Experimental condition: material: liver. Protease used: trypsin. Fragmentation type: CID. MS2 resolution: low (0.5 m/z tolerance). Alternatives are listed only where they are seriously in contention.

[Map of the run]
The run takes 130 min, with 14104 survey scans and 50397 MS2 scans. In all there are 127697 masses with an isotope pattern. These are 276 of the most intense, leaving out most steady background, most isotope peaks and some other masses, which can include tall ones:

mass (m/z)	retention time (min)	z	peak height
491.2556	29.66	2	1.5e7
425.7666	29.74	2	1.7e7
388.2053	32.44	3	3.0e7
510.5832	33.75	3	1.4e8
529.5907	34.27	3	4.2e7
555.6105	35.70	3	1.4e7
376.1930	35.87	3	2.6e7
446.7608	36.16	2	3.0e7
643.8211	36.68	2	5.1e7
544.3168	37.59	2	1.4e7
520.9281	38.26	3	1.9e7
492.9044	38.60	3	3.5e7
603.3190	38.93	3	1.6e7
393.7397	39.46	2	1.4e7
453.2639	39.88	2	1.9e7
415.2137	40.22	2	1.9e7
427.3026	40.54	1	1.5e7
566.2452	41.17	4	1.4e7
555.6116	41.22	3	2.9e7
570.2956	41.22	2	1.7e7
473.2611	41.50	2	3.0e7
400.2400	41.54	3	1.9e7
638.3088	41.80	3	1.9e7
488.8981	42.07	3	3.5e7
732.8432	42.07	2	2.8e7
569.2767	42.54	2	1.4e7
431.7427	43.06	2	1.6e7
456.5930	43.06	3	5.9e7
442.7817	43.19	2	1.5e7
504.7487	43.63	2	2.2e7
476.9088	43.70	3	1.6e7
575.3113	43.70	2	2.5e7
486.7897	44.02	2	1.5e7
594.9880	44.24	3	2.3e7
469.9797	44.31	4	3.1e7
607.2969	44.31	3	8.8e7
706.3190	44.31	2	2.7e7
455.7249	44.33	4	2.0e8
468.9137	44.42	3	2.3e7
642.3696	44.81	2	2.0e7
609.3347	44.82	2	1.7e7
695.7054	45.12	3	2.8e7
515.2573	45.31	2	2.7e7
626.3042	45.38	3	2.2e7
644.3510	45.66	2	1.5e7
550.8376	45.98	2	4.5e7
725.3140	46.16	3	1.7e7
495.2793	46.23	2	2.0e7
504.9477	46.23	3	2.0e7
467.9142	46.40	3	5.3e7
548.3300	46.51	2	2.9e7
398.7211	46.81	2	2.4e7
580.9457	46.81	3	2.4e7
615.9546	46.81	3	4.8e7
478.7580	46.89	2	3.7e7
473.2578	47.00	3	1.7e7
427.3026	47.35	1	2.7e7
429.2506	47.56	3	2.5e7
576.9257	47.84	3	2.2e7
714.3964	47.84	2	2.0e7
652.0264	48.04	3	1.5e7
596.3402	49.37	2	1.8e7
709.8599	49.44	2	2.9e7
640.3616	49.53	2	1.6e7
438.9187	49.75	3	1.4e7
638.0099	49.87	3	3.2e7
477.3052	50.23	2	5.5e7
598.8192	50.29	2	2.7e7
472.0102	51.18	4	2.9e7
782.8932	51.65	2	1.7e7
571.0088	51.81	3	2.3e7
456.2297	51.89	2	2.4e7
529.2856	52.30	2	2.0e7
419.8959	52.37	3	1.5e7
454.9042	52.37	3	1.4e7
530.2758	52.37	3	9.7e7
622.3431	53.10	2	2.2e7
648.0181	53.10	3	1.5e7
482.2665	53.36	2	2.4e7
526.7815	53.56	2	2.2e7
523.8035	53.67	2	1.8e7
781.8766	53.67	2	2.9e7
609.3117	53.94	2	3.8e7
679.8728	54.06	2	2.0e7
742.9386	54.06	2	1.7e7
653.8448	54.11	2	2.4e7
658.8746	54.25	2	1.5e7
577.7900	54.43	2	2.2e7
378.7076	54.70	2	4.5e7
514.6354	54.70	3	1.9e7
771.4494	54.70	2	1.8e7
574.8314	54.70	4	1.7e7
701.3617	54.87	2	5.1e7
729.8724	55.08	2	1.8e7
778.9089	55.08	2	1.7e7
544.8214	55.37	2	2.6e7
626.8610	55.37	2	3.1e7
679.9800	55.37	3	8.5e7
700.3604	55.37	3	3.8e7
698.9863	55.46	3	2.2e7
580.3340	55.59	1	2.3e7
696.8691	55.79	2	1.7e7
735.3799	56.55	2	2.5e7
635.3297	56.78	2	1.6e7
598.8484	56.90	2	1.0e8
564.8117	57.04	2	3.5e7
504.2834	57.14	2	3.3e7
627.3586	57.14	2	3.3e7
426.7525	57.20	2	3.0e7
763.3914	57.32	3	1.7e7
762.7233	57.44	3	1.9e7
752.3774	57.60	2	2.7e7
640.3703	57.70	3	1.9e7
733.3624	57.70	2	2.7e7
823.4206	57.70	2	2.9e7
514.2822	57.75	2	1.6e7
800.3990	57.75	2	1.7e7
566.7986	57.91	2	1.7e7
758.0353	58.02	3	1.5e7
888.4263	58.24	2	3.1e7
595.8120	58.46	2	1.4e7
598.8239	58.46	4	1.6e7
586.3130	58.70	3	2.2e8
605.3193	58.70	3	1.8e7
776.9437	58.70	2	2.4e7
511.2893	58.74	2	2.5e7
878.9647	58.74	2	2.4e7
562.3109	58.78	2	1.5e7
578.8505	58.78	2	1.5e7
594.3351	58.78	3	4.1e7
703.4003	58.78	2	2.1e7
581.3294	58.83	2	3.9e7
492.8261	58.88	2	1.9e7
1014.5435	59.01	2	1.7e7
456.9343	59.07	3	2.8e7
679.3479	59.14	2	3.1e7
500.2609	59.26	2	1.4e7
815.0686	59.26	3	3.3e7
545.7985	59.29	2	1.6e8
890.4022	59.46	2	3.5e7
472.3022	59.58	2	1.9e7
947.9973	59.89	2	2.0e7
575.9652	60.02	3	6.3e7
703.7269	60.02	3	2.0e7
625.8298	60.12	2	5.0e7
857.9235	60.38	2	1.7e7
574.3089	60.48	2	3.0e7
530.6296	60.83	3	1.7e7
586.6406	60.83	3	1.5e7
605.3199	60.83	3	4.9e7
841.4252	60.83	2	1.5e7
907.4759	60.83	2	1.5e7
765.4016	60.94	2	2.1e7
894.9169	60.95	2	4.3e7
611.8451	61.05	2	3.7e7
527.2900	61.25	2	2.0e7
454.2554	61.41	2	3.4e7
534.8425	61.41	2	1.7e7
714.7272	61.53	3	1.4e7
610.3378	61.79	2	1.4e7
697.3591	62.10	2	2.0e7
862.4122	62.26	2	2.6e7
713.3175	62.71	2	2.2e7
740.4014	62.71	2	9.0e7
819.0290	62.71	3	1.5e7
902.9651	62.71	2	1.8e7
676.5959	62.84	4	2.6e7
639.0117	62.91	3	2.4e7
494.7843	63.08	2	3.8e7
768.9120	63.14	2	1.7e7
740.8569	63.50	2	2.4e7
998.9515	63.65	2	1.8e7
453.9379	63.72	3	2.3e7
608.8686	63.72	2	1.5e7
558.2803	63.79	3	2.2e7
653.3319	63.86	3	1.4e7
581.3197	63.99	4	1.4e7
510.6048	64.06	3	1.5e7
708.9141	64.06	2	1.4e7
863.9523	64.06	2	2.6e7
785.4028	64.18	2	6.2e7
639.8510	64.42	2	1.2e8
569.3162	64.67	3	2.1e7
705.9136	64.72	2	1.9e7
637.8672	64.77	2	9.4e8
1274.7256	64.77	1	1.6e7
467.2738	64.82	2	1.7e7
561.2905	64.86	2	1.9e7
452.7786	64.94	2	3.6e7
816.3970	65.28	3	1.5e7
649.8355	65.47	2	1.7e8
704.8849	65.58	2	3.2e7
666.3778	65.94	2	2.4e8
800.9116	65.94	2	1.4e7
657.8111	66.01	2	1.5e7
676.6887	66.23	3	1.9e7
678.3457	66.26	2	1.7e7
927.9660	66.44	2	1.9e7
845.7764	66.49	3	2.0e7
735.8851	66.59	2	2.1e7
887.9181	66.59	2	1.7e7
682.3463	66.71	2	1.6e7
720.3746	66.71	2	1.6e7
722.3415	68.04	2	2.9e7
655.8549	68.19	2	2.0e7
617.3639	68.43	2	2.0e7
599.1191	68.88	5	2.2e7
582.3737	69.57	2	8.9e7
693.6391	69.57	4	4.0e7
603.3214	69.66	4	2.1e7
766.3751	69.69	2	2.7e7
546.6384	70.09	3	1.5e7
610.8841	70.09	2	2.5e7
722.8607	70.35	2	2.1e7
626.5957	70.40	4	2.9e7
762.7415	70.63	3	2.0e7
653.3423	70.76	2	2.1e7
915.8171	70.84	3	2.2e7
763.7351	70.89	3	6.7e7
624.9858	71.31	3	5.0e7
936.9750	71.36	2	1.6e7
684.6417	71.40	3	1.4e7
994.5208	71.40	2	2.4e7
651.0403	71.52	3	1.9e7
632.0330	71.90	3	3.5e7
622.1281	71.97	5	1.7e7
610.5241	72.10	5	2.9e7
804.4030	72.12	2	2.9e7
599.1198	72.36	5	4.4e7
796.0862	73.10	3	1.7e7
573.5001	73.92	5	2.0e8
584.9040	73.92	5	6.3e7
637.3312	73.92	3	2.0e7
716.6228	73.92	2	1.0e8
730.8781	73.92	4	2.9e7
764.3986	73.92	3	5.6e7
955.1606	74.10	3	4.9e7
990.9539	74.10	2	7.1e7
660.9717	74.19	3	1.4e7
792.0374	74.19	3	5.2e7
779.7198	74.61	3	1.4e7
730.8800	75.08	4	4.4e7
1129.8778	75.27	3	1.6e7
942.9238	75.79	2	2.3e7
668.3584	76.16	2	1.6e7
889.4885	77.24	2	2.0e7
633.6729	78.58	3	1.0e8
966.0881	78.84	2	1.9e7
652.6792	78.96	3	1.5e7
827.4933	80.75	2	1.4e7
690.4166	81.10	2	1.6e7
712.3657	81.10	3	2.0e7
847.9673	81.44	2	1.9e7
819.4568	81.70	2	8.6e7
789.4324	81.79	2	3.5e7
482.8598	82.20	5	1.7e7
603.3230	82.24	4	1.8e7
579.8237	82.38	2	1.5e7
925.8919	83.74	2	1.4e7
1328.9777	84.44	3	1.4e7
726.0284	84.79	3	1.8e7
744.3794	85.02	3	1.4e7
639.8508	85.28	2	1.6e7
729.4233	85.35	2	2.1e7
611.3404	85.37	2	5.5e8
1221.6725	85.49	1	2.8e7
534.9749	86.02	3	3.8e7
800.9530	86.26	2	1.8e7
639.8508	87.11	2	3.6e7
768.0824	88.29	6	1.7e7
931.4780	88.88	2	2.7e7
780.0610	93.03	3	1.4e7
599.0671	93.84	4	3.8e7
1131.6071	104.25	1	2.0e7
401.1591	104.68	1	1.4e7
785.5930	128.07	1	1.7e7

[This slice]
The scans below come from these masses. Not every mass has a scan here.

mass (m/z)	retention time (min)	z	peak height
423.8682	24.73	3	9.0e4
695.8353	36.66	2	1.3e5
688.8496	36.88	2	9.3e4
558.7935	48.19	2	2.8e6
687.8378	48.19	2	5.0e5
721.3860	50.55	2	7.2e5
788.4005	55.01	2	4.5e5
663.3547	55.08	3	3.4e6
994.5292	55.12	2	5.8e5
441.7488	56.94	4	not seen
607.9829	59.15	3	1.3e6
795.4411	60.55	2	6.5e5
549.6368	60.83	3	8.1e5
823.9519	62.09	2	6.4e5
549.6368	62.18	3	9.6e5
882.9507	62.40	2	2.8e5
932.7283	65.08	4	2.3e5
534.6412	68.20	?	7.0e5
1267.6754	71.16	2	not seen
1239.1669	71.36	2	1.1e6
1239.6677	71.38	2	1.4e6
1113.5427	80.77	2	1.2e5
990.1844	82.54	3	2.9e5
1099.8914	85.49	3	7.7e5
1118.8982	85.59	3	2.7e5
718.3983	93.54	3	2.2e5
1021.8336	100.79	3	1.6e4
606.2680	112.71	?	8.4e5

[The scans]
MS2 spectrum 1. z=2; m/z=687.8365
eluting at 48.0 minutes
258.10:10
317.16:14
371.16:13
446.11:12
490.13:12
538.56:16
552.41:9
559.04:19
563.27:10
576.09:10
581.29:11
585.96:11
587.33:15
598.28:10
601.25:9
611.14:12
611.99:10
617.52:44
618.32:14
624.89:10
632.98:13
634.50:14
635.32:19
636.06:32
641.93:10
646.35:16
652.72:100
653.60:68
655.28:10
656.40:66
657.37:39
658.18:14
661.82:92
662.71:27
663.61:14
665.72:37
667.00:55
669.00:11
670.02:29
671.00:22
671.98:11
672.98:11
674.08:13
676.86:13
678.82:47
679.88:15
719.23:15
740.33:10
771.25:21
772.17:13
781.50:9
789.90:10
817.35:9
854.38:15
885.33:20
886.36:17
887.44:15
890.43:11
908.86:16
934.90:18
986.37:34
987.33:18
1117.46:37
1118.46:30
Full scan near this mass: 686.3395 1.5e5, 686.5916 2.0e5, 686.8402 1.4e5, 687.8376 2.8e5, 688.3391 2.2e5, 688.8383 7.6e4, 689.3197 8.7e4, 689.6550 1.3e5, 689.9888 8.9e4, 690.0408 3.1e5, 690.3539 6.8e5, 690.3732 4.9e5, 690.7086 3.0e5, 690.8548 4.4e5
Peak assignments: y3 +AAR (317.16); y4 +E (446.11); y6 +PL (656.40); y7 +D (771.25); y8 +N (885.33); y9 +T (986.37); y10 +M (1117.46); b2 +[Carbamidomethyl]-LS (258.10); b4 +MT (490.13); b6 +ND (719.23); b3-H2O (371.16); a5 (576.09); precursor-H2O²⁺ (678.82); y7 isotope (772.17); y9 isotope (987.33); y10 isotope (1118.46)
Candidate sequences:
1) [Carbamidomethyl]-LSMTNDPLEAAR (prob. 65%)

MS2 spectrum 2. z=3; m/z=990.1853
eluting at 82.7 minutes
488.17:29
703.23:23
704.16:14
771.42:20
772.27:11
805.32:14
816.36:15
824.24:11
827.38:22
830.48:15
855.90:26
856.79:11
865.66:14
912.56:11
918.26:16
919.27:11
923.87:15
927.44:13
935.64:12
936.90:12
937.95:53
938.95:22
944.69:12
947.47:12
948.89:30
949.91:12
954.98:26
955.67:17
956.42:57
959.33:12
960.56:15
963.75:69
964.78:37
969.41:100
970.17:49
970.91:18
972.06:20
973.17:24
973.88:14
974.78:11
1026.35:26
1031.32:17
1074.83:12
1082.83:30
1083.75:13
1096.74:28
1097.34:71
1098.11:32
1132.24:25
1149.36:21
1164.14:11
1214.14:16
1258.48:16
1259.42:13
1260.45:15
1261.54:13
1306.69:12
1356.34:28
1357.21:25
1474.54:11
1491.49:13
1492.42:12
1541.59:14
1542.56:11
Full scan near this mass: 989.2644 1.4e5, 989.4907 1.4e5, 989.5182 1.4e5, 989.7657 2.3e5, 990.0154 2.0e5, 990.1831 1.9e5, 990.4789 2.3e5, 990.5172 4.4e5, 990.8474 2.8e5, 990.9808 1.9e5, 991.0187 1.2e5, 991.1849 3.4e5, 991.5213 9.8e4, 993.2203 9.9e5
Peak assignments: y17²⁺ (855.90); y18²⁺ +L (912.56); y19²⁺ +N (969.41); y20²⁺ +L (1026.35); y21²⁺ +L (1082.83); y22²⁺ +V (1132.24); y25²⁺ +DAY (1306.69); y26²⁺ +V (1356.34); b7 (805.32)
Candidate sequences:
1) [Carbamidomethyl]-SIVDAYVLLNLGDSVTTDHISPAGNIAR (prob. 30%)

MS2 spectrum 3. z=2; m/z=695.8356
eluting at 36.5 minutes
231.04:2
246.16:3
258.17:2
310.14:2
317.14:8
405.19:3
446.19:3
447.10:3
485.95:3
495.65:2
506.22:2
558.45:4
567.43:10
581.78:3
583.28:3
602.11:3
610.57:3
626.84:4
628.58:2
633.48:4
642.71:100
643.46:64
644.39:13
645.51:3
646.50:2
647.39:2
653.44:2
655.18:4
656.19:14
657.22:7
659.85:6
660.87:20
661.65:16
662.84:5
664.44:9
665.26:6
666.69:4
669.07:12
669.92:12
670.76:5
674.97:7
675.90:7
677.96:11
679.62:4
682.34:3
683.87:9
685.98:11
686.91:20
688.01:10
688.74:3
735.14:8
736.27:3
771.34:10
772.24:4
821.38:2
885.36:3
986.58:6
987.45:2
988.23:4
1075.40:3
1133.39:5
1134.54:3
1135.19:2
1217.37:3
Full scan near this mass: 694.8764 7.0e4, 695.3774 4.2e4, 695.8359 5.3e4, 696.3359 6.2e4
Peak assignments: y2 +AR (246.16); y3 +A (317.14); y4 +E (446.19); y6 +PL (656.19); y7 +D (771.34); y8 +N (885.36); y9 +T (986.58); y10 +M[Oxidation] (1133.39); y10²⁺ (567.43); b2 +[Carbamidomethyl]-LS (258.17); b3 +M[Oxidation] (405.19); b4 +T (506.22); b6 +ND (735.14); b5-H2O (602.11); precursor-H2O²⁺ (686.91); y6 isotope (657.22); b6 isotope (736.27); y7 isotope (772.24); y9 isotope (987.45); y10 isotope (1134.54)
Candidate sequences:
1) [Carbamidomethyl]-LSM[Oxidation]TNDPLEAAR (prob. 85%)

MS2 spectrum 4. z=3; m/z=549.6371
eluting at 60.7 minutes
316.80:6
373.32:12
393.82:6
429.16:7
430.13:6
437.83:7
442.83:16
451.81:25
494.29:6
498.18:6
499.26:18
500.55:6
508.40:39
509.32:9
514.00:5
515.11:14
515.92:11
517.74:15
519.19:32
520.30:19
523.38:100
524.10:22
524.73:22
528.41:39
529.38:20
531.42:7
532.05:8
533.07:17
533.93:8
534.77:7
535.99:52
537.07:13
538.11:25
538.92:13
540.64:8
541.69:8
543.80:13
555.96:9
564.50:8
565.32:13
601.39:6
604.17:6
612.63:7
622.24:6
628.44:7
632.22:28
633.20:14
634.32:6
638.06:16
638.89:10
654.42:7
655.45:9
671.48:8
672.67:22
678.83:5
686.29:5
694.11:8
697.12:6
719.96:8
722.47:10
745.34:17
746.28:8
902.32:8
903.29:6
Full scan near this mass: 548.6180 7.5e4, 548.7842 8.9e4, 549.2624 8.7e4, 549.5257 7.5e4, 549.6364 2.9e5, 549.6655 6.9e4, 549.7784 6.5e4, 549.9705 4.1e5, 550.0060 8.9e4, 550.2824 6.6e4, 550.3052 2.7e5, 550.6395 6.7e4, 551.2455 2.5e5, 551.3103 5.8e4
Peak assignments: nothing assigned
Candidate sequences: unidentified

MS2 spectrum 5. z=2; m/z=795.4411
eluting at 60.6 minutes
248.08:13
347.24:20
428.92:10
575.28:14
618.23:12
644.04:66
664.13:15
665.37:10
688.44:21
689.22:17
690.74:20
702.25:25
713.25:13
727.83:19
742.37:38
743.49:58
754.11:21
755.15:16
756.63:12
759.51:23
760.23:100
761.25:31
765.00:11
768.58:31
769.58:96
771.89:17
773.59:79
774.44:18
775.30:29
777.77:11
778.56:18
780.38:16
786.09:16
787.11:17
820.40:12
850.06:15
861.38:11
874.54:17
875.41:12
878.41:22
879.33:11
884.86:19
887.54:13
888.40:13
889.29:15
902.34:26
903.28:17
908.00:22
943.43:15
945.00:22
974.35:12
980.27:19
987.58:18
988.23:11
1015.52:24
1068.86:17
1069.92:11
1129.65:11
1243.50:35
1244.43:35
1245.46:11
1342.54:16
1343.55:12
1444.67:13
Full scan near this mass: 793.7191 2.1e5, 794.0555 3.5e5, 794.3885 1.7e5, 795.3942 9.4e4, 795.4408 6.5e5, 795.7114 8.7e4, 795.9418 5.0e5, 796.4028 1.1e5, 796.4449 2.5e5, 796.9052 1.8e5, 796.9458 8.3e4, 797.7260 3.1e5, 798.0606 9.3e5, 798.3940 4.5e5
Peak assignments: y2 +TK (248.08); y3 +V (347.24); y5 +LD (575.28); y6 +I (688.44); y8 +TV (888.40); y11²⁺ +RLE (644.04); b6 (702.25); b8 +TV (902.34); b9 +I (1015.52); b11 +LD (1243.50); b12 +V (1342.54); b8 isotope (903.28); b12 isotope (1343.55)
Candidate sequences:
1) TSDRLETVILDVTK (prob. 99%)

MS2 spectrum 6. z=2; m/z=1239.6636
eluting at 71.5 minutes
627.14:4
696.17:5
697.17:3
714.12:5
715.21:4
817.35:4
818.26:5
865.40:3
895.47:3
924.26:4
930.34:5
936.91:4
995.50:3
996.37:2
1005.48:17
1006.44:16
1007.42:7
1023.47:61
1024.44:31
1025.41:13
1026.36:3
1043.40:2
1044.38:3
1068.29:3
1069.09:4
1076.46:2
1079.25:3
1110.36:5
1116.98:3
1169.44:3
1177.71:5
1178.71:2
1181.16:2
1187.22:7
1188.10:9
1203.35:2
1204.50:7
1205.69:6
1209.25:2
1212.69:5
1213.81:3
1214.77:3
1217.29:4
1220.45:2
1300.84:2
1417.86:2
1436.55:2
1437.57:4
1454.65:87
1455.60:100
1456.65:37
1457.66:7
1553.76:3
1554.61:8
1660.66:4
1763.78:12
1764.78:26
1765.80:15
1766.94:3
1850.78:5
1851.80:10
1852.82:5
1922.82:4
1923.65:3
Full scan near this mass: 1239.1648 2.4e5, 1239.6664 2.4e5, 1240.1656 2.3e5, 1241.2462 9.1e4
Peak assignments: y7 (817.35); y8 +I (930.34); y9 +I (1043.40); y14 (1454.65); y15 +V (1553.76); y17 +PL (1763.78); y18 +S (1850.78); b7 (627.14); b8 +S (714.12); b10 +PL (924.26); b11 +V (1023.47); b18 (1660.66); y14-H2O (1436.55); y14-NH3 (1437.57); b8-H2O (696.17); b11-H2O (1005.48); a11 (995.50); b11 isotope (1024.44)
Candidate sequences:
1) GIEGAQASPLVPGAGEIINTDNIIK isolated at M+1 (prob. 90%)

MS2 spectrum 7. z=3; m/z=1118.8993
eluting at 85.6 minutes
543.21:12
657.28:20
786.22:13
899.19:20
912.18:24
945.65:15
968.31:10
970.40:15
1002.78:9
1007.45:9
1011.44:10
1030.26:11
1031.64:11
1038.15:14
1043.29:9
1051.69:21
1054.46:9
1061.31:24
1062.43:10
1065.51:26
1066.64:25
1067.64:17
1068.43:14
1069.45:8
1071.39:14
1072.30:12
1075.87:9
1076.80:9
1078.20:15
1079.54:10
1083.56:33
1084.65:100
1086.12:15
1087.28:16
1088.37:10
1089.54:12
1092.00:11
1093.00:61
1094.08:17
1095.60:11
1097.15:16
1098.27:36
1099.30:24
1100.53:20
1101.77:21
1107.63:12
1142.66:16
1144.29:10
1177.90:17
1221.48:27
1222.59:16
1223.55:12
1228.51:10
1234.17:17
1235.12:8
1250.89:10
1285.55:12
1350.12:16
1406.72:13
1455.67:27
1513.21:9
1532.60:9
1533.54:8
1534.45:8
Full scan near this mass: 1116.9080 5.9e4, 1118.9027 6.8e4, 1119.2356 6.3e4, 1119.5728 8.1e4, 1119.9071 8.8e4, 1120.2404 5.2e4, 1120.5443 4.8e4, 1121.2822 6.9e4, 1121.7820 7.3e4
Peak assignments: y5 (543.21); y6 +N (657.28); y7 +E (786.22); y8 +L (899.19); y17²⁺ (968.31); y20²⁺ +YGK (1142.66); b9 (1071.39); b10 +Y (1234.17); b13 +GKL (1532.60); b16²⁺ +PIF (945.65); b18²⁺ +GQ (1038.15); b21²⁺ +YFA (1228.51); y9 or y26³⁺ (970.40); y25²⁺ or b24²⁺ (1406.72); b9 isotope (1072.30); b10 isotope (1235.12); b13 isotope (1533.54)
Candidate sequences:
1) [Carbamidomethyl]-LC[Carbamidomethyl]DPSEQALYGKLPIFGQYFALENPGTIR (prob. 55%)
2) LC[Carbamidomethyl]D[Carbamidomethyl]PSEQALYGKLPIFGQYFALENPGTIR (prob. 10%)
3) LC[Carbamidomethyl]DPSE[Carbamidomethyl]QALYGKLPIFGQYFALENPGTIR (prob. 10%)

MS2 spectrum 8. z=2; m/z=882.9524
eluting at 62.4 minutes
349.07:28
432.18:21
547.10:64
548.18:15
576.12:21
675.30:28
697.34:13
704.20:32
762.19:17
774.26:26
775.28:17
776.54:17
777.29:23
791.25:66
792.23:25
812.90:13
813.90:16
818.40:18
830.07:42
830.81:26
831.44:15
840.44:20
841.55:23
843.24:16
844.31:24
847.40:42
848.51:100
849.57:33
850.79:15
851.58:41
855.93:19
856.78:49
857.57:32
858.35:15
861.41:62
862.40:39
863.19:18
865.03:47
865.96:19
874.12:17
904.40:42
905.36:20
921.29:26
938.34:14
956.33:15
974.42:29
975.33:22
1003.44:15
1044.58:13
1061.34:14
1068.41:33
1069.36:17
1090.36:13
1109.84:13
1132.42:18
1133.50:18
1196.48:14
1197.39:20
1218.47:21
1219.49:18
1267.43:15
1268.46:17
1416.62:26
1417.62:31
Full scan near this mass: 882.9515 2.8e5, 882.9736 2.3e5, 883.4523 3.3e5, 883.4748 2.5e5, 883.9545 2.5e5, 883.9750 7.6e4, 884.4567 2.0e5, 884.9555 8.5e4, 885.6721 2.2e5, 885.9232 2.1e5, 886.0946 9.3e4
Peak assignments: nothing assigned
Candidate sequences: unassigned

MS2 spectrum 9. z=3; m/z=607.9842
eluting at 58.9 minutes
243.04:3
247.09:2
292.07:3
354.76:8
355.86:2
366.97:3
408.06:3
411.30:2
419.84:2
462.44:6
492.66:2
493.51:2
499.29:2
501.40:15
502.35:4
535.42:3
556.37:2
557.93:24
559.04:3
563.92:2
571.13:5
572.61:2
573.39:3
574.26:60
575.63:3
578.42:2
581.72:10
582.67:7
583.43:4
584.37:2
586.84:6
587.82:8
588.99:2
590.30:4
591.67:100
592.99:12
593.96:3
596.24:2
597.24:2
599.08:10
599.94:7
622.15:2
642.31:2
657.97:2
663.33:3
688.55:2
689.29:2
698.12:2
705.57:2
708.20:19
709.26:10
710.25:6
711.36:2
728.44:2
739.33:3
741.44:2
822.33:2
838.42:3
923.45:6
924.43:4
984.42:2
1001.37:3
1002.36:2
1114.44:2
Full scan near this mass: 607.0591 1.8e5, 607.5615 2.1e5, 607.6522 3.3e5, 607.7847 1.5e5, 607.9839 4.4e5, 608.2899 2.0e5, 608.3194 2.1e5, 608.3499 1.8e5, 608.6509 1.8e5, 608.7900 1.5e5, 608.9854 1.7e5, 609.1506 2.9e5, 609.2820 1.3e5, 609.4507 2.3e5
Peak assignments: y5 (708.20); y9²⁺ (599.08); y10²⁺ +E (663.33); b6 (739.33); b7 +V (838.42); b7²⁺ (419.84); b8 +Y (1001.37); b8²⁺ (501.40); b9²⁺ +L (557.93); y5 isotope (709.26); b8 isotope (1002.36)
Candidate sequences:
1) [Carbamidomethyl]-GPREEIVYLPC[Carbamidomethyl]IYR (prob. 30%)

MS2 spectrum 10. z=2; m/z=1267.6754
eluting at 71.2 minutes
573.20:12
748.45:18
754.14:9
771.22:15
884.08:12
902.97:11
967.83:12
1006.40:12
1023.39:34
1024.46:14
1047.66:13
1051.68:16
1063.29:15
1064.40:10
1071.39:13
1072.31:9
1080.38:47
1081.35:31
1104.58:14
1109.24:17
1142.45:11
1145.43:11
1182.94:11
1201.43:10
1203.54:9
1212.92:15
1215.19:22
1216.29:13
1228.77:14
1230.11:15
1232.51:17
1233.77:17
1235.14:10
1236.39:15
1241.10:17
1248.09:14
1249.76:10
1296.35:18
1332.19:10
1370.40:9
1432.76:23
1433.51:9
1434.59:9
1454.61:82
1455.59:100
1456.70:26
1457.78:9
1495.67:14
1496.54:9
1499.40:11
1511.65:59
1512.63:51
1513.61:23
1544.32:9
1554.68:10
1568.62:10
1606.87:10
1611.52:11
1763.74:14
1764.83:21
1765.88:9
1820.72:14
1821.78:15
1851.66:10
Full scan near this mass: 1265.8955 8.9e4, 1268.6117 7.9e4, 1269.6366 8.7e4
Peak assignments: nothing assigned
Candidate sequences: unknown

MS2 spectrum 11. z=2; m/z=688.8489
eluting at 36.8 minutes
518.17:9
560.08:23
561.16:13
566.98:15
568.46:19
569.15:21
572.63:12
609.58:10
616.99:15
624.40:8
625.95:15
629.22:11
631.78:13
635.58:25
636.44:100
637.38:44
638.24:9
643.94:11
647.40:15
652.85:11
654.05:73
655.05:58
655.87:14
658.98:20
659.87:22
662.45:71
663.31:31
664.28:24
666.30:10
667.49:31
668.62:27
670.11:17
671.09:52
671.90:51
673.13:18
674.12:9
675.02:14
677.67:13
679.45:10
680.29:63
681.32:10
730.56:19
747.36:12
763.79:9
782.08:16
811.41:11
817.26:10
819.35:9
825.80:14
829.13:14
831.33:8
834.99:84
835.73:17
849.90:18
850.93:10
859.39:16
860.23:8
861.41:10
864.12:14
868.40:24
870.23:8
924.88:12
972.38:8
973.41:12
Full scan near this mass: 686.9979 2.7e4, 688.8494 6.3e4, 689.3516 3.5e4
Peak assignments: y5 (518.17); b7 (859.39); b8 +L (972.38); b7 isotope (860.23)
Candidate sequences:
1) [Carbamidomethyl]-RSGSDWILNGSK (prob. 20%)
2) RSGSD[Carbamidomethyl]WILNGSK (prob. 20%)

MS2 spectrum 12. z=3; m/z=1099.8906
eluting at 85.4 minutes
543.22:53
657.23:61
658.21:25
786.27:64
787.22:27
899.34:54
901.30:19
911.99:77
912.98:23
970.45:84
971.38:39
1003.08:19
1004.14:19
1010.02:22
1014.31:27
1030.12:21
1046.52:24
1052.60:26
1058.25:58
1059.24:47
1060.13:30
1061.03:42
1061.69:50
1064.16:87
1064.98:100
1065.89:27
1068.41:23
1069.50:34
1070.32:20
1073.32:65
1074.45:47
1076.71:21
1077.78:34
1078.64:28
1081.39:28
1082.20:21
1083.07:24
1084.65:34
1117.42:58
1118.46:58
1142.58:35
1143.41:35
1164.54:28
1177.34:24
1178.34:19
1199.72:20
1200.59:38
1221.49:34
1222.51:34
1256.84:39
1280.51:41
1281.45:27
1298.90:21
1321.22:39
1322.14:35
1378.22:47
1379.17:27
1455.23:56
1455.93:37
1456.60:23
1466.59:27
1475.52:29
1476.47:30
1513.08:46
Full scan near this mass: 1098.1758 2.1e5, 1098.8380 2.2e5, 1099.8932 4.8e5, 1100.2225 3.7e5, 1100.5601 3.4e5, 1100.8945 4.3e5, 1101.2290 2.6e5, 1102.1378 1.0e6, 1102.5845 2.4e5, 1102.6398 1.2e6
Peak assignments: y5 (543.22); y6 +N (657.23); y7 +E (786.27); y8 +L (899.34); y9 +A (970.45); y10 +F (1117.42); y11 +Y (1280.51); y16²⁺ (911.99); y19²⁺ +GKL (1061.03); y20²⁺ +Y (1142.58); y23²⁺ +QAL (1298.90); y27²⁺ (1513.08); b8 (901.30); b9 +L (1014.31); b10 +Y (1177.34); b13 +GKL (1475.52); b20²⁺ (1164.54); b21²⁺ +A (1200.59); b22²⁺ +L (1256.84); b23²⁺ +E (1321.22); b24²⁺ +N (1378.22); b26²⁺ or y26²⁺ (1455.23); y6 isotope (658.21); y7 isotope (787.22); y9 isotope (971.38); b10 isotope (1178.34); y11 isotope (1281.45); b13 isotope (1476.47)
Candidate sequences:
1) LC[Carbamidomethyl]DPSEQALYGKLPIFGQYFALENPGTIR (prob. 99%)

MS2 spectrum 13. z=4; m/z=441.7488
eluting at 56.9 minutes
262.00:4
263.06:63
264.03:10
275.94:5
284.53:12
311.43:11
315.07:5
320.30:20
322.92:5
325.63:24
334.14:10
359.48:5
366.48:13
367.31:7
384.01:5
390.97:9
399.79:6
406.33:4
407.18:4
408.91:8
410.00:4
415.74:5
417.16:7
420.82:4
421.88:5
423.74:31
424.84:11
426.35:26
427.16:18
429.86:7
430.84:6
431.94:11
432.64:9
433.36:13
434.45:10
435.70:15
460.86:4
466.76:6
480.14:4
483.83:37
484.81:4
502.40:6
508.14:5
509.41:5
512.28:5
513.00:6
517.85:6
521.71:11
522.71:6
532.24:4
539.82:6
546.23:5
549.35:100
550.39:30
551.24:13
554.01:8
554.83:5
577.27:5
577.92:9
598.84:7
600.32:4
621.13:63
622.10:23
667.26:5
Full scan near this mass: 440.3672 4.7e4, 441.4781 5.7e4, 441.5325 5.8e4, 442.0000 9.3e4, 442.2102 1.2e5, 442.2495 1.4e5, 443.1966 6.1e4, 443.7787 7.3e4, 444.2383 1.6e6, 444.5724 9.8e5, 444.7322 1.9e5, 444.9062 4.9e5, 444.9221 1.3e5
Peak assignments: y9²⁺ (483.83); y10²⁺ +M (549.35); b6²⁺ (334.14)
Candidate sequences:
1) NSRLPVMVWIHGGGLK (prob. 99%)

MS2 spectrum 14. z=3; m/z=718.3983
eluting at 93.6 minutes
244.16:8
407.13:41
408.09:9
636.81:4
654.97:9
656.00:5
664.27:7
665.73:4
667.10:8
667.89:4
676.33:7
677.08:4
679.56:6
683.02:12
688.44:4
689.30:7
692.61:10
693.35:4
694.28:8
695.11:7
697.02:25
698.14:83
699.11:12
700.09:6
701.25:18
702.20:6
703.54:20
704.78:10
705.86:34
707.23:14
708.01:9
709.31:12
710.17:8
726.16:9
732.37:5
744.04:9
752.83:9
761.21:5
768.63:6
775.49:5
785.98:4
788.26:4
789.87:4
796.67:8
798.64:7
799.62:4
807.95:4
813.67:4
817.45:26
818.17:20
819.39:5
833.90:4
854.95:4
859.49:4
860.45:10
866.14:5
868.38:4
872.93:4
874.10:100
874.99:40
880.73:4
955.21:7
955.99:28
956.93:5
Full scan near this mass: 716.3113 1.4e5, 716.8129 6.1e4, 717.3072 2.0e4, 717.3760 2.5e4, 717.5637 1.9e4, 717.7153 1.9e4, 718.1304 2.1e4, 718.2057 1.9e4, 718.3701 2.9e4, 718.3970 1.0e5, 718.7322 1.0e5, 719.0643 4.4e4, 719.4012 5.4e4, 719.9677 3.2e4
Peak assignments: nothing assigned
Candidate sequences: none found

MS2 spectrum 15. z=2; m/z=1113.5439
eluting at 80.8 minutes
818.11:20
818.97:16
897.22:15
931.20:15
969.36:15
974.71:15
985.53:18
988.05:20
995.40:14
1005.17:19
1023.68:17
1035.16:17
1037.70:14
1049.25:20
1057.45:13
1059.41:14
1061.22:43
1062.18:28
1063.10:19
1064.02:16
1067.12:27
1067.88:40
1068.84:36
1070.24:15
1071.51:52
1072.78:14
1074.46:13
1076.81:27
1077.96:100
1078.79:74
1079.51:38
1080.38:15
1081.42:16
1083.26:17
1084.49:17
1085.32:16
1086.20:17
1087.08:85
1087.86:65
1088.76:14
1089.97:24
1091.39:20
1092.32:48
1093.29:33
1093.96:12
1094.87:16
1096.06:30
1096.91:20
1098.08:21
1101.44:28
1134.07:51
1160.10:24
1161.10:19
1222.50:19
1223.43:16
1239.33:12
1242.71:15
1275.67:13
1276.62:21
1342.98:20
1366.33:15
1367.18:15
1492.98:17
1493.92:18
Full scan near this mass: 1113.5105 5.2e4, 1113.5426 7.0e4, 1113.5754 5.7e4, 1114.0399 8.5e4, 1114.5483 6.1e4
Peak assignments: nothing assigned
Candidate sequences: no confident match

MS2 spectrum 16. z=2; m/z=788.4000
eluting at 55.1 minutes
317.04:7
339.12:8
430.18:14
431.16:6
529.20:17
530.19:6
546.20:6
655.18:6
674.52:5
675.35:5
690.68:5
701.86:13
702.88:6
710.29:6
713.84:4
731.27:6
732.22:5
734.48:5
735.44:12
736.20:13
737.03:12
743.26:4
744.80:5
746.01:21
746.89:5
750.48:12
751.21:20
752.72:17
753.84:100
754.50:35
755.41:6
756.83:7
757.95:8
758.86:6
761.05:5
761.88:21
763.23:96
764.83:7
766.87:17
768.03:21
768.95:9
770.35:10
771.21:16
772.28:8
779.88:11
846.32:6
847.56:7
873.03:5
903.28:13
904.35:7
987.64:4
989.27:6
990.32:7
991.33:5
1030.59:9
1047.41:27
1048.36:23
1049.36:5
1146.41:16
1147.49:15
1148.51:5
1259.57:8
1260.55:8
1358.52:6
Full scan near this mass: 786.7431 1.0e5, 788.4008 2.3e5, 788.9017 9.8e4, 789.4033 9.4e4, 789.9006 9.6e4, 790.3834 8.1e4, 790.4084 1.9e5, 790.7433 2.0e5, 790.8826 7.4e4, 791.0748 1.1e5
Peak assignments: y6 (546.20); y8 +NW (846.32); y9 +G (903.28); y10 +S (990.32); y11 +G (1047.41); y12 +V (1146.41); y13 +I (1259.57); y14²⁺ +C[Carbamidomethyl] (710.29); b2 +[Carbamidomethyl]-VC[Carbamidomethyl] (317.04); b3 +I (430.18); b4 +V (529.20); b9 (1030.59); b13 (1358.52); b6-H2O (655.18); b4 isotope (530.19); y9 isotope (904.35); y10 isotope (991.33); y11 isotope (1048.36)
Candidate sequences:
1) [Carbamidomethyl]-VC[Carbamidomethyl]IVGSGNWGSAIAK (prob. 90%)

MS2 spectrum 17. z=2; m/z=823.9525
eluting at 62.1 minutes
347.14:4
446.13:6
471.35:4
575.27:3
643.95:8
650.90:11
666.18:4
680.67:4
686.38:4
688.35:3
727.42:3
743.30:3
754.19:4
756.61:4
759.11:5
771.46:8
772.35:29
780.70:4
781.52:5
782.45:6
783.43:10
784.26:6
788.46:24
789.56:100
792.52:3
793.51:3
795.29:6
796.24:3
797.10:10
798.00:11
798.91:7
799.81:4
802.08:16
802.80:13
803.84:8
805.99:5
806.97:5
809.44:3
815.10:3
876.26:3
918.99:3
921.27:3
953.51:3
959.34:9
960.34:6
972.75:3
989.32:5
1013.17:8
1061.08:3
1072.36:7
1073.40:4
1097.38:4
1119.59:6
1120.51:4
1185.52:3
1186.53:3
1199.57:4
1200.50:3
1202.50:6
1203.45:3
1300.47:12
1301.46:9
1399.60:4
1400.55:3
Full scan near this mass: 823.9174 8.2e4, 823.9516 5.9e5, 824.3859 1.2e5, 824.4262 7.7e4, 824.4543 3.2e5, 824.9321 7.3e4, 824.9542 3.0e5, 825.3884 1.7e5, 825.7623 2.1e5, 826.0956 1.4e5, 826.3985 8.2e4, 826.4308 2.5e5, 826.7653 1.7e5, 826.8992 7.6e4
Peak assignments: y3 +VTK (347.14); y5 +LD (575.27); y6 +I (688.35); y11²⁺ (643.95); b6 (759.11); b8 +TV (959.34); b9 +I (1072.36); b10 +L (1185.52); b11 +D (1300.47); b11²⁺ (650.90); b12 +V (1399.60); b8 isotope (960.34); b9 isotope (1073.40); b10 isotope (1186.53); b11 isotope (1301.46); b12 isotope (1400.55)
Candidate sequences:
1) [Carbamidomethyl]-TSDRLETVILDVTK (prob. 30%)

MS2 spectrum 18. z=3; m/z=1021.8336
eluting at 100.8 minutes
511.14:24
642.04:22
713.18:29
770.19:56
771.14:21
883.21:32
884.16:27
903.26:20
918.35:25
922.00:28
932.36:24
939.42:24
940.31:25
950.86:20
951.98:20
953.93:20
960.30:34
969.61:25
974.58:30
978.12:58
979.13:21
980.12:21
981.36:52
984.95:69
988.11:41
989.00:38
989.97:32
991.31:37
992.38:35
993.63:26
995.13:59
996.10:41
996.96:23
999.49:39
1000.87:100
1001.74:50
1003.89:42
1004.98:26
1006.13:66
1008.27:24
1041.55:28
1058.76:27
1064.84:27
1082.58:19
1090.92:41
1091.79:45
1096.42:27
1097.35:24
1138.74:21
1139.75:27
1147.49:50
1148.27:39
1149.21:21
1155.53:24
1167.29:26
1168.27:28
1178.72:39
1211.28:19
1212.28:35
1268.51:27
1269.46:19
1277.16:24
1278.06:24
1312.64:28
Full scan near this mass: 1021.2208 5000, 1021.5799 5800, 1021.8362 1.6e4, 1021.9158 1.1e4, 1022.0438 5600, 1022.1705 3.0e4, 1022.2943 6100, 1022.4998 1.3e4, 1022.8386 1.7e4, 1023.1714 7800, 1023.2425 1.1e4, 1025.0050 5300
Peak assignments: y4 (511.14); y6 +AM (713.18); y7 +G (770.19); y8 +I (883.21); y10 +NV (1096.42); b19²⁺ (984.95); b21²⁺ +NV (1090.92); b22²⁺ +I (1147.49); b25²⁺ +GAM (1277.16); b22-H2O²⁺ (1138.74); b20²⁺ or a10 (1041.55); b23-H2O²⁺ or y11 (1167.29); y7 isotope (771.14)
Candidate sequences:
1) AMAEVGHFEPVSQVVESVANVIGAMC[Carbamidomethyl]FGK (prob. 90%)

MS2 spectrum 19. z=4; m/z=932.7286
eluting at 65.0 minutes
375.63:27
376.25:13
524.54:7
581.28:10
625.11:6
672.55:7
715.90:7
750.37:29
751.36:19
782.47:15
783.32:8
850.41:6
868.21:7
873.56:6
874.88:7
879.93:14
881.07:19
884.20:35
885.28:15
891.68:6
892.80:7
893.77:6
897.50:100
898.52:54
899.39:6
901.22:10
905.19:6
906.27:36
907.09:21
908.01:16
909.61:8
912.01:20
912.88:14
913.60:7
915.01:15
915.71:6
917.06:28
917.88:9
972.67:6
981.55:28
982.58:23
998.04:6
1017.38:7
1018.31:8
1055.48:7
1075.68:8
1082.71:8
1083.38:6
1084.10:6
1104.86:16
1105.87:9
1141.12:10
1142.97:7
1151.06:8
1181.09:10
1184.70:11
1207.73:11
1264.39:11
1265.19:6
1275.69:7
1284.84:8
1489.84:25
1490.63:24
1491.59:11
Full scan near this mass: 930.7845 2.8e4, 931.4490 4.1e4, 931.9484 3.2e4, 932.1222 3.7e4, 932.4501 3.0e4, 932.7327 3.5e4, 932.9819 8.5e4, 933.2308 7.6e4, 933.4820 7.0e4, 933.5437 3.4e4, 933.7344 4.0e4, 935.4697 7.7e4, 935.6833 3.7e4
Peak assignments: y7 (750.37); y17²⁺ (884.20); y21²⁺ (1083.38); y31³⁺ (1075.68); b10²⁺ (581.28); b14²⁺ (782.47); b18²⁺ (981.55); b28²⁺ (1489.84); b18-H2O²⁺ (972.67)
Candidate sequences:
1) [Acetyl]-M[Oxidation]NLSAAHHQISLSDGNNIPLIGLGTYSDPRPVPGK (prob. 90%)

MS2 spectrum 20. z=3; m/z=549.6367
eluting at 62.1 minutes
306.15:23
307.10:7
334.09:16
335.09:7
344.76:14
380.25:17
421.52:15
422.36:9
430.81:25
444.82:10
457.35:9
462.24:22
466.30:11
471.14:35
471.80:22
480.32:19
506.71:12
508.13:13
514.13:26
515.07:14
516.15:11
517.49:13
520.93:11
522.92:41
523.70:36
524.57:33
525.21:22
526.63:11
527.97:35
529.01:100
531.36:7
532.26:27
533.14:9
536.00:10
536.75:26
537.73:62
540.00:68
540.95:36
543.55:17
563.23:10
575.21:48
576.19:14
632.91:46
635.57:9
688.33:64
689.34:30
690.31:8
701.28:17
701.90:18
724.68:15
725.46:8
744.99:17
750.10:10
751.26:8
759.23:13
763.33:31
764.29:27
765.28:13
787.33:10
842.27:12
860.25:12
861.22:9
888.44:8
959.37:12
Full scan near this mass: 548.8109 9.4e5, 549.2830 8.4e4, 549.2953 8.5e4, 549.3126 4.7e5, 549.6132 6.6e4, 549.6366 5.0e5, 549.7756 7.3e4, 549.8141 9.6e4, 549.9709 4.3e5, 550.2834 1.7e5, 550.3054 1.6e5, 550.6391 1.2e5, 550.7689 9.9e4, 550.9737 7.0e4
Relative to scan 5, this peptide measures about 57.02 Da heavier. Shared peaks include scan 5's y5, y6 and y8. Moved by the same mass: scan 5's b6 to 759.23, b8 to 959.37.
Peak assignments: y4 (462.24); y5 +L (575.21); y6 +I (688.33); y7 +V (787.33); y8 +T (888.44); y8²⁺ (444.82); y12²⁺ (701.28); y13²⁺ +S (744.99); b6 (759.23); b6²⁺ (380.25); b7 +T (860.25); b7²⁺ (430.81); b8 +V (959.37); b8²⁺ (480.32); b9²⁺ +I (536.75); b8-H2O²⁺ (471.14); y5 isotope (576.19); y6 isotope (689.34)
Candidate sequences:
1) [Carbamidomethyl]-TSDRLETVILDVTK (prob. 80%)

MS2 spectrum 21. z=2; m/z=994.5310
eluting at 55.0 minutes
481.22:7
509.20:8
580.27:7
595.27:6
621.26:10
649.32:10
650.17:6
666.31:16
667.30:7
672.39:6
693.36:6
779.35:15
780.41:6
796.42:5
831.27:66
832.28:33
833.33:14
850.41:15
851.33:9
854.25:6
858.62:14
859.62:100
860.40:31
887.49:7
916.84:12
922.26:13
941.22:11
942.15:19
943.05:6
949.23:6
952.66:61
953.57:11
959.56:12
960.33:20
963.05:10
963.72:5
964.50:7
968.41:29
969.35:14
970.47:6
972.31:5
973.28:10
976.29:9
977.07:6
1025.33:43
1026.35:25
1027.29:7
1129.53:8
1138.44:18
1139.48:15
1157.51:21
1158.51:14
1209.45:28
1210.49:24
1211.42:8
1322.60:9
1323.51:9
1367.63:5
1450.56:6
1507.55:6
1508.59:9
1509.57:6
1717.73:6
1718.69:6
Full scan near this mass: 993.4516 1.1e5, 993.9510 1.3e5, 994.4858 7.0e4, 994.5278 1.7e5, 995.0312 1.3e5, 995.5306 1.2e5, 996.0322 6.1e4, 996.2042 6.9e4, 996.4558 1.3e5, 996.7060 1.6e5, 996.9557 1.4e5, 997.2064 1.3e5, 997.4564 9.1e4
Peak assignments: y6 (621.26); y8 +PL (831.27); y9 +H (968.41); y10 +G (1025.33); y11 +L (1138.44); y12 +A (1209.45); y13 +I (1322.60); y15 +GA (1450.56); y16 +G (1507.55); y18 +PL (1717.73); y18²⁺ (859.62); y19²⁺ +N (916.84); b4 (481.22); b6 +GG (595.27); b7 +A (666.31); b8 +I (779.35); b9 +A (850.41); b12 +LGH (1157.51); b14 +PL (1367.63); b7-NH3 (649.32); a12 (1129.53); b7 isotope (667.30); b8 isotope (780.41); y8 isotope (832.28); b9 isotope (851.33); y9 isotope (969.35); y10 isotope (1026.35); b12 isotope (1158.51); y12 isotope (1210.49); y13 isotope (1323.51); y18 isotope (1718.69)
Candidate sequences:
1) [Carbamidomethyl]-VNPLGGAIALGHPLGC[Carbamidomethyl]TGAR (prob. 85%)

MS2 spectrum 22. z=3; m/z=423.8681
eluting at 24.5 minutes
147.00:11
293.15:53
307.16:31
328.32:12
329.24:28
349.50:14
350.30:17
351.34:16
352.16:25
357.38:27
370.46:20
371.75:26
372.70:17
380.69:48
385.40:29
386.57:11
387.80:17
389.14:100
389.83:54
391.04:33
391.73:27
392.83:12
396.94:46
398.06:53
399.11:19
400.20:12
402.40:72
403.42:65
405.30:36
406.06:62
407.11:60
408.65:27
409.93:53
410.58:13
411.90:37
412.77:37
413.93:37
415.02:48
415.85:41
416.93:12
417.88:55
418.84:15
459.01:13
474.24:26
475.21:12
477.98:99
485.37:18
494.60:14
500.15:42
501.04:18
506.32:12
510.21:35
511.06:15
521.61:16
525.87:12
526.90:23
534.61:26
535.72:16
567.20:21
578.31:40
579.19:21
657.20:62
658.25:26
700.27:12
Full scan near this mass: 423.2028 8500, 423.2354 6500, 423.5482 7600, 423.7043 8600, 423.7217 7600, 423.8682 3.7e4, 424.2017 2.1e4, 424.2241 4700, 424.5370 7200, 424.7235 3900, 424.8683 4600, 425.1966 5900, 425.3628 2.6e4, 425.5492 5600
Peak assignments: y1 +K (147.00); y4 +EYA (510.21); y5 +M[Oxidation] (657.20); y5²⁺ (329.24); y9²⁺ (578.31); b5²⁺ (307.16); b6²⁺ +M[Oxidation] (380.69); b8²⁺ +EY (526.90); b4 or y8²⁺ (500.15); precursor-H2O³⁺ (417.88); y4 isotope (511.06); y5 isotope (658.25)
Candidate sequences:
1) [Carbamidomethyl]-GRNDLM[Oxidation]EYAK (prob. 40%)
2) GRND[Carbamidomethyl]LM[Oxidation]EYAK (prob. 10%)

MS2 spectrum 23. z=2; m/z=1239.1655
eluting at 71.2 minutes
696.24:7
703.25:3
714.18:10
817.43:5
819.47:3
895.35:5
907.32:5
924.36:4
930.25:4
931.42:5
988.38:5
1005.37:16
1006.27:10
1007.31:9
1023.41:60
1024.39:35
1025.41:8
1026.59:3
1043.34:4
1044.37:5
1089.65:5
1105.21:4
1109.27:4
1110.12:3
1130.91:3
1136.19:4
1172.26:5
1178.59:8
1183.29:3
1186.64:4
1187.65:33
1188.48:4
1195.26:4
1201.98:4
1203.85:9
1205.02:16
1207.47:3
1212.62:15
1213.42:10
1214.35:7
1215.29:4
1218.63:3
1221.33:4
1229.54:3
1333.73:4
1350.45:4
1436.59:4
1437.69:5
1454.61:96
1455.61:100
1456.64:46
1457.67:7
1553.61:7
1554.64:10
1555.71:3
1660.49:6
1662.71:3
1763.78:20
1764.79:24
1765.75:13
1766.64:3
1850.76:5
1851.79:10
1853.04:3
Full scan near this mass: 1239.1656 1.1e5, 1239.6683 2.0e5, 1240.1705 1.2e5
Peak assignments: y6 (703.25); y7 +N (817.43); y8 +I (930.25); y9 +I (1043.34); y11 +GE (1229.54); y14 +PGA (1454.61); y15 +V (1553.61); y17 +PL (1763.78); b8 (714.18); b10 +PL (924.36); b11 +V (1023.41); y11-NH3 (1212.62); y14-H2O (1436.59); y14-NH3 (1437.69); b8-H2O (696.24); b10-NH3 (907.32); b11-H2O (1005.37); b11-H2O isotope (1006.27); b11 isotope (1024.39); y14 isotope (1455.61); y17 isotope (1764.79)
Candidate sequences:
1) GIEGAQASPLVPGAGEIINTDNIIK (prob. 99%)

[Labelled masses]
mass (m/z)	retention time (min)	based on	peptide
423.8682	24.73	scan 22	[Carbamidomethyl]-GRNDLM[Oxidation]EYAK (only a guess)
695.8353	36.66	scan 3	[Carbamidomethyl]-LSM[Oxidation]TNDPLEAAR
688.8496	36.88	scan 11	[Carbamidomethyl]-RSGSDWILNGSK (only a guess)
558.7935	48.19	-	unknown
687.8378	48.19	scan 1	[Carbamidomethyl]-LSMTNDPLEAAR (uncertain)
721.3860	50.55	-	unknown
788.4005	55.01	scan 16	[Carbamidomethyl]-VC[Carbamidomethyl]IVGSGNWGSAIAK
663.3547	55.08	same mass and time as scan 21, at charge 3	[Carbamidomethyl]-VNPLGGAIALGHPLGC[Carbamidomethyl]TGAR
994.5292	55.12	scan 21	[Carbamidomethyl]-VNPLGGAIALGHPLGC[Carbamidomethyl]TGAR
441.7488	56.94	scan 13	NSRLPVMVWIHGGGLK
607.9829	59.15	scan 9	[Carbamidomethyl]-GPREEIVYLPC[Carbamidomethyl]IYR (only a guess)
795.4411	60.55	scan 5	TSDRLETVILDVTK
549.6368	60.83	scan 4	unknown
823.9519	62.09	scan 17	[Carbamidomethyl]-TSDRLETVILDVTK (only a guess)
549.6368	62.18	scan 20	[Carbamidomethyl]-TSDRLETVILDVTK (uncertain)
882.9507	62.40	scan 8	unknown
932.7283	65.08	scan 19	[Acetyl]-M[Oxidation]NLSAAHHQISLSDGNNIPLIGLGTYSDPRPVPGK
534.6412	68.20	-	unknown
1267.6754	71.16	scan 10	unknown
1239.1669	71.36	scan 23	GIEGAQASPLVPGAGEIINTDNIIK
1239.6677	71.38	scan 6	GIEGAQASPLVPGAGEIINTDNIIK isolated at M+1
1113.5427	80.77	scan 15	unknown
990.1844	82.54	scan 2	[Carbamidomethyl]-SIVDAYVLLNLGDSVTTDHISPAGNIAR (only a guess)
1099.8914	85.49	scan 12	LC[Carbamidomethyl]DPSEQALYGKLPIFGQYFALENPGTIR
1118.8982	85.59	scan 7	[Carbamidomethyl]-LC[Carbamidomethyl]DPSEQALYGKLPIFGQYFALENPGTIR (uncertain)
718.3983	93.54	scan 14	unknown
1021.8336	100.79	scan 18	AMAEVGHFEPVSQVVESVANVIGAMC[Carbamidomethyl]FGK
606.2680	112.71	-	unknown